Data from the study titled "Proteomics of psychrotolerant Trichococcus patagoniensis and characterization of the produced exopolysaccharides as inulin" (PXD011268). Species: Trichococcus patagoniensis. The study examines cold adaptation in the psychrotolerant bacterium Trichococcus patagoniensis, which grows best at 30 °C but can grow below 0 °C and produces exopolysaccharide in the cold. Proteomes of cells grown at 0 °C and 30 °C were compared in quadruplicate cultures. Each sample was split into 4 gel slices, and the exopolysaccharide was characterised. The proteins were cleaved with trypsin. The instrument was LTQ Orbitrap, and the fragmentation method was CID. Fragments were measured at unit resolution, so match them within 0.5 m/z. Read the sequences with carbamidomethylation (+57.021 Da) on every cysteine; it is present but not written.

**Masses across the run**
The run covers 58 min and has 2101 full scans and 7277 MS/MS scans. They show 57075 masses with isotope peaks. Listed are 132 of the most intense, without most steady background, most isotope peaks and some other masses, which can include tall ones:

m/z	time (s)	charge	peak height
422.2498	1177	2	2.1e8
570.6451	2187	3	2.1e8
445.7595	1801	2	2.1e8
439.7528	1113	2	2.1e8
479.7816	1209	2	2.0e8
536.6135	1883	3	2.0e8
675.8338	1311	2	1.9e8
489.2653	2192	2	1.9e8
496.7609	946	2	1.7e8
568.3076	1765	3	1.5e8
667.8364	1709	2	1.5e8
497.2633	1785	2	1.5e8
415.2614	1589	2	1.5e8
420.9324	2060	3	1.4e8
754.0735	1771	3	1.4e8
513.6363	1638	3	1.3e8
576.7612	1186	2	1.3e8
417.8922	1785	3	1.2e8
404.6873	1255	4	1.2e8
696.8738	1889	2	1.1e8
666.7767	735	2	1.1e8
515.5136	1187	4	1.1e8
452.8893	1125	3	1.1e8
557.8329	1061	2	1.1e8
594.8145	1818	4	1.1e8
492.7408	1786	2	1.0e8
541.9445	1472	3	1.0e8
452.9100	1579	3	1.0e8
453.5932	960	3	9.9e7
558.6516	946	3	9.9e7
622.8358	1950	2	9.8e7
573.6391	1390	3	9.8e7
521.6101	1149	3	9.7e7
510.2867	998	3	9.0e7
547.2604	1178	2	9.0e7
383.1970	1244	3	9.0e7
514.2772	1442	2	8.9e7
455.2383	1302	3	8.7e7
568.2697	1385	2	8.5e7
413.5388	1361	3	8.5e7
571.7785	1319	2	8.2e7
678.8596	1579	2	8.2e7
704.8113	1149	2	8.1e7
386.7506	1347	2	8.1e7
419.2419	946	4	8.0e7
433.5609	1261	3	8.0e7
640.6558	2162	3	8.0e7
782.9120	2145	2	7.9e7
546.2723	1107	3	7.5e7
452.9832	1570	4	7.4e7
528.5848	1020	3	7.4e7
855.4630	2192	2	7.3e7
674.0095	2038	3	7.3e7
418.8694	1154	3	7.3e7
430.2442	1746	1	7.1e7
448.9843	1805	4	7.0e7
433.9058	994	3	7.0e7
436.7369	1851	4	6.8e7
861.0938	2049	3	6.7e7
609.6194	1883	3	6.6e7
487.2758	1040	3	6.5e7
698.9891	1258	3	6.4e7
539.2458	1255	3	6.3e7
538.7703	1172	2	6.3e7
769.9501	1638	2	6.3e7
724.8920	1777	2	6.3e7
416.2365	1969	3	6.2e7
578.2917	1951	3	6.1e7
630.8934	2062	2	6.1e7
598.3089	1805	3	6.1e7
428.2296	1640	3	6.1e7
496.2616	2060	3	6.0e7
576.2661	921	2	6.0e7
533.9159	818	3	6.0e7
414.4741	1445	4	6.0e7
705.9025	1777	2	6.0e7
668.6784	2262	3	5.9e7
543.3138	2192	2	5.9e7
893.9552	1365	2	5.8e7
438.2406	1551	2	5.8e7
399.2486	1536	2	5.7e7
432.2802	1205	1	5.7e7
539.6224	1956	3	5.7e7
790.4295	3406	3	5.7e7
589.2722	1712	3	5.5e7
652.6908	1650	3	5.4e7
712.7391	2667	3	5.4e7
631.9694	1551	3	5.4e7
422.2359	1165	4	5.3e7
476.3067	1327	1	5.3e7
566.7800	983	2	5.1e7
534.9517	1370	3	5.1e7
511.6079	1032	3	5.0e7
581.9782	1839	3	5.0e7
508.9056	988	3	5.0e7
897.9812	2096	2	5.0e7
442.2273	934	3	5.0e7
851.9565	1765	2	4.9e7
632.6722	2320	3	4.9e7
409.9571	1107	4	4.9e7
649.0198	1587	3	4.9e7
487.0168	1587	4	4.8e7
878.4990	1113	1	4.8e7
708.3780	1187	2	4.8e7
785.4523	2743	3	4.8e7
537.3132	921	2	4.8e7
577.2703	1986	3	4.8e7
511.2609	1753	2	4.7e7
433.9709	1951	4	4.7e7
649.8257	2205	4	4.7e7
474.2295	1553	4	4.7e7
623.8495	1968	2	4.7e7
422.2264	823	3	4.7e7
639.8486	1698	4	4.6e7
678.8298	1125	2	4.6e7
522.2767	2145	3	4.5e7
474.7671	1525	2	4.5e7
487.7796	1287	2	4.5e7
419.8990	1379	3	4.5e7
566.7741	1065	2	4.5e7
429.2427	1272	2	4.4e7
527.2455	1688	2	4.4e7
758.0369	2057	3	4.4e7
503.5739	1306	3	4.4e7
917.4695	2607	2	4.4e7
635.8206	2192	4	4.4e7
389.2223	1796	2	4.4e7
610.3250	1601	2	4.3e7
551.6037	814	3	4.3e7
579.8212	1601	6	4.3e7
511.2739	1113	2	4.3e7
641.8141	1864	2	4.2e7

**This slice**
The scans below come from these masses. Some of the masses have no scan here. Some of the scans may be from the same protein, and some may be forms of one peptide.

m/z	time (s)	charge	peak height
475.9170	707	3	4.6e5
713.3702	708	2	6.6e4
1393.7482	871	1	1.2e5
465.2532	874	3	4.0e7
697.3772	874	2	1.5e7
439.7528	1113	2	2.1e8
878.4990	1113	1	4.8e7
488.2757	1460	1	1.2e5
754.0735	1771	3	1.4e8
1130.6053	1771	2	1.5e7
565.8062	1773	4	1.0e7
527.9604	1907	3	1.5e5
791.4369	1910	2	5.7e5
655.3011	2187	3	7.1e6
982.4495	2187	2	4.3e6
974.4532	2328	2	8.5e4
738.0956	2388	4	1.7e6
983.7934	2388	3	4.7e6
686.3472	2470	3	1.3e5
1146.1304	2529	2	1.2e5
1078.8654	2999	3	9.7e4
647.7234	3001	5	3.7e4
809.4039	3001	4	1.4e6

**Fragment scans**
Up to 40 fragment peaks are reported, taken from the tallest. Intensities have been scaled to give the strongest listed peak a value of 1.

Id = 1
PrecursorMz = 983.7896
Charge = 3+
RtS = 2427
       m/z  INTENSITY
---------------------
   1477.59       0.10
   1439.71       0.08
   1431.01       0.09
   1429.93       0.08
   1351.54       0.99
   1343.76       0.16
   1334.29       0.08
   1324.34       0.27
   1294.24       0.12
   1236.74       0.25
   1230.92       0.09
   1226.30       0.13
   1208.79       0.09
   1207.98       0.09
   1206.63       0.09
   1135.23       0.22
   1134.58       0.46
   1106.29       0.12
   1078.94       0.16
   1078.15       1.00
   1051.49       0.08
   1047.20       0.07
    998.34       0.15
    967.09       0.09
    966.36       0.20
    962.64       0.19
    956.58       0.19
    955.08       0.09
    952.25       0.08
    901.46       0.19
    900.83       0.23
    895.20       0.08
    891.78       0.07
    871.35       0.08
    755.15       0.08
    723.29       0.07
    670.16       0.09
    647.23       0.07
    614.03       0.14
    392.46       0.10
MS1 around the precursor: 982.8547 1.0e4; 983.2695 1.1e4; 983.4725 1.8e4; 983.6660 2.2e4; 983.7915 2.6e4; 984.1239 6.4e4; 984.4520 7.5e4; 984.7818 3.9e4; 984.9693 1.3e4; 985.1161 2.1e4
Ion assignments: [(755.15, "y13++"), (962.64, "y17++"), (1078.15, "y19++"), (1134.58, "y20++"), (1207.98, "y21++"), (1236.74, "y22++"), (1351.54, "y24++"), (901.46, "y24+++"), (895.20, "y24-H2O+++"), (955.08, "b18-H2O++ or b8"), (998.34, "y18++ or a9")]
Putative IDs: {"TFDNGM[Oxidation]ICASEQAAIVDSEIYDEVKK": 0.90}

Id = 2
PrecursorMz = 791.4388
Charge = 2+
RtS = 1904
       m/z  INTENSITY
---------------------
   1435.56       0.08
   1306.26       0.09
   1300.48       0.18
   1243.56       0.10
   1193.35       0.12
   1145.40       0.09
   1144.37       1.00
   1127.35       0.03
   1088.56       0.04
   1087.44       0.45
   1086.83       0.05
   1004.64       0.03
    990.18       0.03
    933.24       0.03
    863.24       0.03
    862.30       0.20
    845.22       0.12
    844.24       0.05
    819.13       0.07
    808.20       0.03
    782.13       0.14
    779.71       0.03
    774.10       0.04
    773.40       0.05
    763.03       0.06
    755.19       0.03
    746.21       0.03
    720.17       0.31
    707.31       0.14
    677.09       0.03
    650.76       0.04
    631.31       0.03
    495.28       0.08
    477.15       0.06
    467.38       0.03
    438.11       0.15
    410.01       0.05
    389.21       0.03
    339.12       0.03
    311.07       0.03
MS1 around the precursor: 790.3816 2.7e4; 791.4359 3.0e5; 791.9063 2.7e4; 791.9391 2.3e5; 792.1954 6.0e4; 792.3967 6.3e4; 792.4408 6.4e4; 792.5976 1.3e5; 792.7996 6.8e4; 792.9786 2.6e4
Ion assignments: [(389.21, "y3"), (720.17, "y6"), (819.13, "y7"), (933.24, "y8"), (990.18, "y9"), (1087.44, "y10"), (1144.37, "y11"), (1243.56, "y12"), (1300.48, "y13"), (650.76, "y13++"), (707.31, "y14++"), (339.12, "b4"), (438.11, "b5"), (495.28, "b6"), (763.03, "b9"), (862.30, "b10"), (1193.35, "b13"), (1306.26, "b14"), (1435.56, "b15"), (1127.35, "y11-NH3"), (477.15, "b6-H2O"), (631.31, "b8-H2O"), (746.21, "b9-NH3"), (844.24, "b10-H2O"), (845.22, "b10-NH3"), (311.07, "a4"), (410.01, "a5"), (782.13, "precursor-H2O++"), (863.24, "b10 isotope"), (1088.56, "y10 isotope"), (1145.40, "y11 isotope")]
Putative IDs: {"PALGVGPGNVPAYIEK": 0.99}

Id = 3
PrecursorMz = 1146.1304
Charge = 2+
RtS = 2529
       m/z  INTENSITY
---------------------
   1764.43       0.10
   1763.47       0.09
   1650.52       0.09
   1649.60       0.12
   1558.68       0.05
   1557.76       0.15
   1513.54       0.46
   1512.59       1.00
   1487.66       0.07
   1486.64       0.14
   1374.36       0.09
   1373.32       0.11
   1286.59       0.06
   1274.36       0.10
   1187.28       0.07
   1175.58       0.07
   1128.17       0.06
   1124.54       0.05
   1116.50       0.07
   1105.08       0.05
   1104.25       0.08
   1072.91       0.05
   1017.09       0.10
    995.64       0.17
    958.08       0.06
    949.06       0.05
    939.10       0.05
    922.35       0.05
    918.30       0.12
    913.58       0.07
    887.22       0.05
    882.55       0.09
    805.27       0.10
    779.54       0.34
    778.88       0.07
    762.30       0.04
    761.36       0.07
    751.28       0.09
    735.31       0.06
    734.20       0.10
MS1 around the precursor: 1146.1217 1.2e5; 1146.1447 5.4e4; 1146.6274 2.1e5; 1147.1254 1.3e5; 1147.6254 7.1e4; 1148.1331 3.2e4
Ion assignments: [(734.20, "y8"), (805.27, "y9"), (918.30, "y10"), (1017.09, "y11"), (1116.50, "y12"), (1286.59, "y14"), (1512.59, "y16"), (1649.60, "y17"), (1763.47, "y18"), (882.55, "y18++"), (939.10, "y19++"), (995.64, "y20++"), (1104.25, "b10"), (1175.58, "b11"), (1274.36, "b12"), (1373.32, "b13"), (1486.64, "b14"), (1557.76, "b15"), (922.35, "b19++"), (1072.91, "b22++"), (761.36, "b7-H2O"), (751.28, "a7"), (779.54, "b15++ or b7"), (735.31, "y8 isotope"), (1105.08, "b10 isotope"), (1374.36, "b13 isotope"), (1487.66, "b14 isotope"), (1513.54, "y16 isotope"), (1558.68, "b15 isotope"), (1650.52, "y17 isotope"), (1764.43, "y18 isotope")]
Putative IDs: {"TAELINHPEVAVVLATGGAAMVK": 0.99}

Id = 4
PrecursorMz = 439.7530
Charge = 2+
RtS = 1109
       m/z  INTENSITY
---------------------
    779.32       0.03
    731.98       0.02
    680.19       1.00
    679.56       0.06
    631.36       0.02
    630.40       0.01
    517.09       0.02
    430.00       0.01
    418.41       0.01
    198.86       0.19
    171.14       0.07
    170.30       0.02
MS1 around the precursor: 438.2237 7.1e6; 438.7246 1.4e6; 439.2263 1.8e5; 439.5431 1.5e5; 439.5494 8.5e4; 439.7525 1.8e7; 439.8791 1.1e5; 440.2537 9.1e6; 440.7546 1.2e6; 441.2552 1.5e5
Ion assignments: [(680.19, "y6"), (779.32, "y7"), (198.86, "b2"), (171.14, "a2")]
Putative IDs: {"VVYDAAIK": 0.99}

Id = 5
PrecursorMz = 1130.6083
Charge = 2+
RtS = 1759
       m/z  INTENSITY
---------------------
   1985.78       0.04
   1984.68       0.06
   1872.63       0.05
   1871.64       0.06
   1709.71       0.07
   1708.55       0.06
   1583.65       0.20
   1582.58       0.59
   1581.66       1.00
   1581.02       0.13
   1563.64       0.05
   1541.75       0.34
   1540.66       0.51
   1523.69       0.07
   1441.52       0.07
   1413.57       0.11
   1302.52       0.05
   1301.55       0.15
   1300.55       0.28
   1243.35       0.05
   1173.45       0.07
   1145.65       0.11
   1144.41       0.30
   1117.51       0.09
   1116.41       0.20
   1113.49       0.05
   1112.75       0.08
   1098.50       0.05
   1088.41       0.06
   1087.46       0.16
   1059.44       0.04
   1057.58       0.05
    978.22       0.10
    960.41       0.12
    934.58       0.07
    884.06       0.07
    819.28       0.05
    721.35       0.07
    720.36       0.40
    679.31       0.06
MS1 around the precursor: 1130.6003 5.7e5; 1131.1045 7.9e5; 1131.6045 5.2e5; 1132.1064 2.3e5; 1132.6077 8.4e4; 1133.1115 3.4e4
Against scan 2, the neutral mass is about 678.34 Da heavier. Recurring here: scan 2's y6, y10, y11, y12 and y13. Moved by the same mass: that scan's b5 to 1116.41 (b12 here), b6 to 1173.45 (b13 here), b9 to 1441.52 (b16 here), b10 to 1540.66 (b17 here).
Ion assignments: [(720.36, "y6"), (1087.46, "y10"), (1144.41, "y11"), (1243.35, "y12"), (1300.55, "y13"), (1413.57, "y14"), (1581.66, "y16"), (1709.71, "y17"), (884.06, "y18++"), (934.58, "y19++"), (978.22, "y20++"), (1059.44, "y21++"), (679.31, "b7"), (960.41, "b10"), (1116.41, "b12"), (1173.45, "b13"), (1441.52, "b16"), (1540.66, "b17"), (1563.64, "y16-H2O"), (1098.50, "b12-H2O"), (1523.69, "b17-NH3"), (721.35, "y6 isotope"), (1117.51, "b12 isotope"), (1301.55, "y13 isotope"), (1541.75, "b17 isotope"), (1582.58, "y16 isotope")]
Putative IDs: {"AAYSTGKPALGVGPGNVPAYIEK": 0.99}

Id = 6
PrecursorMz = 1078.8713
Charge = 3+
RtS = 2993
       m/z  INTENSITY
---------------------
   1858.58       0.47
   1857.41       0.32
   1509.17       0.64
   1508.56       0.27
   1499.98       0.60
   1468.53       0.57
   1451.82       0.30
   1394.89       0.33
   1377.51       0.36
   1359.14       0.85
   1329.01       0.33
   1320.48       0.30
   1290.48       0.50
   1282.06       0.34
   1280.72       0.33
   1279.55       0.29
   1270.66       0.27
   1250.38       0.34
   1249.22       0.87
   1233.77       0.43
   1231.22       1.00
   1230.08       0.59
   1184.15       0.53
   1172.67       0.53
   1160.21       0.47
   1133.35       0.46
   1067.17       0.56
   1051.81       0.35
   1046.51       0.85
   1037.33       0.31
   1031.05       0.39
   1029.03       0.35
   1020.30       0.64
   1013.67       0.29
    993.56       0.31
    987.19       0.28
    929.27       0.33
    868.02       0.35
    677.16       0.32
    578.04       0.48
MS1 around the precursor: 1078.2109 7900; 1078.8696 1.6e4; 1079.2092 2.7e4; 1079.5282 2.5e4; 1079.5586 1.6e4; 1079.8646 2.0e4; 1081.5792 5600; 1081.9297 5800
Ion assignments: [(578.04, "y5"), (677.16, "y6"), (1020.30, "y9"), (1133.35, "y10"), (929.27, "y16++"), (993.56, "y17++"), (1029.03, "y18++"), (1184.15, "y20++"), (1233.77, "y21++"), (1290.48, "y22++"), (1359.14, "y23++"), (1377.51, "b11"), (987.19, "b16++"), (1051.81, "b17++"), (1172.67, "b19++"), (1230.08, "b20++"), (1279.55, "b21++"), (1329.01, "b22++"), (1394.89, "b23++"), (1451.82, "b24++"), (1509.17, "b25++"), (1270.66, "b21-H2O++")]
Putative IDs: {"EFQLHNVYFAKPEEIQQLEDVVMNDAK": 0.99}

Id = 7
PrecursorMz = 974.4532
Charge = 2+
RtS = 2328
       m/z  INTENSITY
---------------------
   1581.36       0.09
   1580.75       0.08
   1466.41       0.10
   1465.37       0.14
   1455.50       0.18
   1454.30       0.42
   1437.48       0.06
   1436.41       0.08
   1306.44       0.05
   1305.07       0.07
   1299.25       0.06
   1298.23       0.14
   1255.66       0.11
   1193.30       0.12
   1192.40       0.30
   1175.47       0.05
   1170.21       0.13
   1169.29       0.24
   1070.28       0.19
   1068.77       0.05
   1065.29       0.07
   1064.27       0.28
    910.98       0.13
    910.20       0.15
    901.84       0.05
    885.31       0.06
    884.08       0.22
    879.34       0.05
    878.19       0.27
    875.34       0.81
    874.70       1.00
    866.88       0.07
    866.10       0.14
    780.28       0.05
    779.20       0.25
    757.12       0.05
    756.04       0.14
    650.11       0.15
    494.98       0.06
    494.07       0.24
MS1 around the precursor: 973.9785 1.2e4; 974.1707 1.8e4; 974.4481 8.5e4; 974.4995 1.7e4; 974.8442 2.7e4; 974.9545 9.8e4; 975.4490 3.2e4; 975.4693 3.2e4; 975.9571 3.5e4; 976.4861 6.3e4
Ion assignments: [(494.07, "y4"), (650.11, "y6"), (779.20, "y7"), (878.19, "y8"), (1064.27, "y9"), (1192.40, "y10"), (1465.37, "y12"), (874.70, "y15++"), (910.20, "y16++"), (756.04, "b8"), (884.08, "b9"), (1070.28, "b10"), (1169.29, "b11"), (1298.23, "b12"), (1454.30, "b14"), (1175.47, "y10-NH3"), (866.10, "b9-H2O"), (1436.41, "b14-H2O"), (494.98, "y4 isotope"), (757.12, "b8 isotope"), (780.28, "y7 isotope"), (879.34, "y8 isotope"), (1065.29, "y9 isotope"), (1170.21, "b11 isotope"), (1193.30, "y10 isotope"), (1299.25, "b12 isotope"), (1455.50, "b14 isotope"), (1466.41, "y12 isotope")]
Putative IDs: {"AGAPADCIQWVEGVSMEK": 0.99}

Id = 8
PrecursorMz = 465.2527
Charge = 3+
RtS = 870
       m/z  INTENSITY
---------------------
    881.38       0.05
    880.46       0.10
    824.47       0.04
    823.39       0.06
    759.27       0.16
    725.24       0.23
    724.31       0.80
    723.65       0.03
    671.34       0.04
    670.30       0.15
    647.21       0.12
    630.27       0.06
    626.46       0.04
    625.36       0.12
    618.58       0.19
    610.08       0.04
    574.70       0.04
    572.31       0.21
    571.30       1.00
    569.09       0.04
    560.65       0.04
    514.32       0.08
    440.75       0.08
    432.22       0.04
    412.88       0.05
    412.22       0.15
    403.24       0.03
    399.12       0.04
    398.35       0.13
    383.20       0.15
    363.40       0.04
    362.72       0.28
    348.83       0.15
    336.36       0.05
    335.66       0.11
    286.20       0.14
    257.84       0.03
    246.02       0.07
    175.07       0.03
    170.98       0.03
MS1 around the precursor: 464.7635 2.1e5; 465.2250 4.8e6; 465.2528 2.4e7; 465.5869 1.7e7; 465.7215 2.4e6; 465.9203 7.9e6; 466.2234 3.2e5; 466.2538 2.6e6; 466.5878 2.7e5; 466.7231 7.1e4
Ion assignments: [(175.07, "y1"), (246.02, "y2"), (383.20, "y3"), (514.32, "y4"), (571.30, "y5"), (286.20, "y5++"), (670.30, "y6"), (335.66, "y6++"), (569.09, "y10++"), (618.58, "y11++"), (647.21, "y12++"), (625.36, "b6"), (724.31, "b7"), (362.72, "b7++"), (823.39, "b8"), (412.22, "b8++"), (880.46, "b9"), (440.75, "b9++"), (574.70, "b11++"), (403.24, "b8-H2O++"), (572.31, "y5 isotope"), (626.46, "b6 isotope"), (671.34, "y6 isotope"), (725.24, "b7 isotope"), (824.47, "b8 isotope"), (881.38, "b9 isotope")]
Putative IDs: {"TGVRPNVVGMHAR": 0.99}

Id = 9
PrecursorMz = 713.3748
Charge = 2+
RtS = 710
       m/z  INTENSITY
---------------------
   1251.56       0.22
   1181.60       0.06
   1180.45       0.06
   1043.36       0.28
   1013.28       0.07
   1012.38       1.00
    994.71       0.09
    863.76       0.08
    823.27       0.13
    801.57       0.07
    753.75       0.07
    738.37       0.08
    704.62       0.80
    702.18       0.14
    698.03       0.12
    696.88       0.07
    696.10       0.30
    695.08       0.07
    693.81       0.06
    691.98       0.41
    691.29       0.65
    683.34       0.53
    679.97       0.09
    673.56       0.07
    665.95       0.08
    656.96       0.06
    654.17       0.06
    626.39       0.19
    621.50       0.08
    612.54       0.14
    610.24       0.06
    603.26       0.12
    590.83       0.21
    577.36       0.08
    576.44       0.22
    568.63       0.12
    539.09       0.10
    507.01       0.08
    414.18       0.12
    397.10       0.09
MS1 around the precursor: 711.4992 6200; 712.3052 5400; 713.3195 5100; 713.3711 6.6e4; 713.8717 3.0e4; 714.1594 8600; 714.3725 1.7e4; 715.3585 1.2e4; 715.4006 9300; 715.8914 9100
Relative to scan 8, the neutral mass is about 32.00 Da heavier. Recurring here: scan 8's b8. Moved by the same mass, divided by the ion's charge: scan 8's b11++ to 590.83, y5 to 603.26, y6 to 702.18.
Ion assignments: [(603.26, "y5"), (702.18, "y6"), (1012.38, "y9"), (414.18, "b4"), (823.27, "b8"), (1043.36, "b10"), (1180.45, "b11"), (590.83, "b11++"), (1251.56, "b12"), (626.39, "b12++"), (397.10, "b4-NH3"), (704.62, "precursor-H2O++"), (1013.28, "y9 isotope")]
Putative IDs: {"TGVRPNVVGM[Dioxidation]HAR": 0.90}

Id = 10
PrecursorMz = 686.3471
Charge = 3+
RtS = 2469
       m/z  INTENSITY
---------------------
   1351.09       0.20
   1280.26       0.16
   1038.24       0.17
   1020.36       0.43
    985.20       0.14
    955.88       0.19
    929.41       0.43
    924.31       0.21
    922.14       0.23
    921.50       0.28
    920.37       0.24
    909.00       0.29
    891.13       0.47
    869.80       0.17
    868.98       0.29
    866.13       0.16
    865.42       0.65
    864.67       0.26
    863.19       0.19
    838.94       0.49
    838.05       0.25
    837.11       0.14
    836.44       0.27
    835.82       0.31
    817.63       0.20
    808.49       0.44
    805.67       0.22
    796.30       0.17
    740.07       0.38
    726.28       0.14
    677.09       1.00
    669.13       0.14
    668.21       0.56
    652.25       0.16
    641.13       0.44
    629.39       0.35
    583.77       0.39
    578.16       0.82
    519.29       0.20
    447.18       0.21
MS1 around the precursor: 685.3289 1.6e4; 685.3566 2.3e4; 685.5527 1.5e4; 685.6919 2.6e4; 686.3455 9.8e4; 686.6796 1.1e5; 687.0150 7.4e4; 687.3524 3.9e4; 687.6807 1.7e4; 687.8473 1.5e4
Against scan 6, the neutral mass is about 1177.57 Da lighter. Shared peaks include that scan's y5, y6, y9 and y16++. Shifted by that mass, divided by the ion's charge: scan 6's b19++ to 583.77 (b10++ here), b20++ to 641.13 (b11++ here), b22++ to 740.07 (b13++ here), b23++ to 805.67 (b14++ here), b24++ to 863.19 (b15++ here).
Ion assignments: [(447.18, "y4"), (578.16, "y5"), (677.09, "y6"), (891.13, "y8"), (1020.36, "y9"), (929.41, "y16++"), (668.21, "b6"), (796.30, "b7"), (924.31, "b8"), (519.29, "b9++"), (583.77, "b10++"), (641.13, "b11++"), (740.07, "b13++"), (805.67, "b14++"), (863.19, "b15++"), (955.88, "b17++"), (920.37, "b16++ or y16-H2O++"), (669.13, "b6 isotope")]
Putative IDs: {"AKPEEIQQLEDVVMNDAK": 0.99}

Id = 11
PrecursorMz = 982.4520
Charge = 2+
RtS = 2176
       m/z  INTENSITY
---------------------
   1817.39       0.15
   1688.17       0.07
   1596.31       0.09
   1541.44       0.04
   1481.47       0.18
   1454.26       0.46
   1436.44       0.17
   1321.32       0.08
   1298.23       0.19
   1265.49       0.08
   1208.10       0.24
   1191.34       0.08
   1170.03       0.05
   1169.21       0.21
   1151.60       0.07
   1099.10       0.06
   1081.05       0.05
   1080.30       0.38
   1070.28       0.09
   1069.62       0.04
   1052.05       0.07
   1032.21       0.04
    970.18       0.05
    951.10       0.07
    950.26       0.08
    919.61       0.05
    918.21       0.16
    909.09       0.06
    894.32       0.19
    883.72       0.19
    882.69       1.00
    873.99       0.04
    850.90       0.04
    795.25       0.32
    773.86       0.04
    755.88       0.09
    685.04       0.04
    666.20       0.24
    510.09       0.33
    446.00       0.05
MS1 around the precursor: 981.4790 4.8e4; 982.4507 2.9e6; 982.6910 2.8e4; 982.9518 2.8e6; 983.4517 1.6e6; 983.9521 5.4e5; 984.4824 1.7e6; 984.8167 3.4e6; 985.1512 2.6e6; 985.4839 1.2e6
Relative to scan 7, this peptide measures about 16.00 Da heavier. The peaks in common include scan 7's b8, b10, b11, b12 and b14. Shifted by that mass: that scan's y4 to 510.09, y6 to 666.20, y7 to 795.25, y8 to 894.32, y9 to 1080.30.
Ion assignments: [(510.09, "y4"), (666.20, "y6"), (795.25, "y7"), (894.32, "y8"), (1080.30, "y9"), (1208.10, "y10"), (1321.32, "y11"), (1481.47, "y12"), (1596.31, "y13"), (882.69, "y15++"), (918.21, "y16++"), (755.88, "b8"), (1070.28, "b10"), (1169.21, "b11"), (1298.23, "b12"), (1454.26, "b14"), (1541.44, "b15"), (1817.39, "b17"), (1191.34, "y10-NH3"), (1052.05, "b10-H2O"), (1436.44, "b14-H2O"), (1170.03, "b11 isotope")]
Putative IDs: {"AGAPADCIQWVEGVSM[Oxidation]EK": 0.99}

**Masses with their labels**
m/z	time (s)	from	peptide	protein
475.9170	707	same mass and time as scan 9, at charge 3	TGVRPNVVGM[Dioxidation]HAR	Aldehyde-alcohol dehydrogenase (A0A2T5I843)
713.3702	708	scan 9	TGVRPNVVGM[Dioxidation]HAR	Aldehyde-alcohol dehydrogenase (A0A2T5I843)
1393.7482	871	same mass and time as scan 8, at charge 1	TGVRPNVVGMHAR	Aldehyde-alcohol dehydrogenase (A0A2T5I843)
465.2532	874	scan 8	TGVRPNVVGMHAR	Aldehyde-alcohol dehydrogenase (A0A2T5I843)
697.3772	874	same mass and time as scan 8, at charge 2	TGVRPNVVGMHAR	Aldehyde-alcohol dehydrogenase (A0A2T5I843)
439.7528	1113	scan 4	VVYDAAIK	Aldehyde-alcohol dehydrogenase (A0A2T5I843)
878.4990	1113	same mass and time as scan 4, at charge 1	VVYDAAIK	Aldehyde-alcohol dehydrogenase (A0A2T5I843)
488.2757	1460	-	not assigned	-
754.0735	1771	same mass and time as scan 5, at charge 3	AAYSTGKPALGVGPGNVPAYIEK	Aldehyde-alcohol dehydrogenase (A0A2T5I843)
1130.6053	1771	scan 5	AAYSTGKPALGVGPGNVPAYIEK	Aldehyde-alcohol dehydrogenase (A0A2T5I843)
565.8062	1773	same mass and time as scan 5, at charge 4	AAYSTGKPALGVGPGNVPAYIEK	Aldehyde-alcohol dehydrogenase (A0A2T5I843)
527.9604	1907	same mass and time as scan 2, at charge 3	PALGVGPGNVPAYIEK	Aldehyde-alcohol dehydrogenase (A0A2T5I843)
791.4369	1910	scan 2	PALGVGPGNVPAYIEK	Aldehyde-alcohol dehydrogenase (A0A2T5I843)
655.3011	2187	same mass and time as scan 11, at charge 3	AGAPADCIQWVEGVSM[Oxidation]EK	Aldehyde-alcohol dehydrogenase (A0A2T5I843)
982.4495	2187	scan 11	AGAPADCIQWVEGVSM[Oxidation]EK	Aldehyde-alcohol dehydrogenase (A0A2T5I843)
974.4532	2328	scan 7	AGAPADCIQWVEGVSMEK	Aldehyde-alcohol dehydrogenase (A0A2T5I843)
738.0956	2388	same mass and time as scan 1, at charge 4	TFDNGM[Oxidation]ICASEQAAIVDSEIYDEVKK	Aldehyde-alcohol dehydrogenase (A0A2T5I843)
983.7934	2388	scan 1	TFDNGM[Oxidation]ICASEQAAIVDSEIYDEVKK	Aldehyde-alcohol dehydrogenase (A0A2T5I843)
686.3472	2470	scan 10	AKPEEIQQLEDVVMNDAK	Aldehyde-alcohol dehydrogenase (A0A2T5I843)
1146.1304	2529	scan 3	TAELINHPEVAVVLATGGAAMVK	Aldehyde-alcohol dehydrogenase (A0A2T5I843)
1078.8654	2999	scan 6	EFQLHNVYFAKPEEIQQLEDVVMNDAK	Aldehyde-alcohol dehydrogenase (A0A2T5I843)
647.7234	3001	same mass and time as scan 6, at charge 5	EFQLHNVYFAKPEEIQQLEDVVMNDAK	Aldehyde-alcohol dehydrogenase (A0A2T5I843)
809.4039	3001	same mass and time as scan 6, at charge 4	EFQLHNVYFAKPEEIQQLEDVVMNDAK	Aldehyde-alcohol dehydrogenase (A0A2T5I843)

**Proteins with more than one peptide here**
- Scans 1, 2, 3, 4, 5, 6, 7, 8, 9, 10 and 11: 9 peptides of Aldehyde-alcohol dehydrogenase (C8U37_1337, A0A2T5I843). These scans cover residues 164-235 and 251-316 of its 867 residues.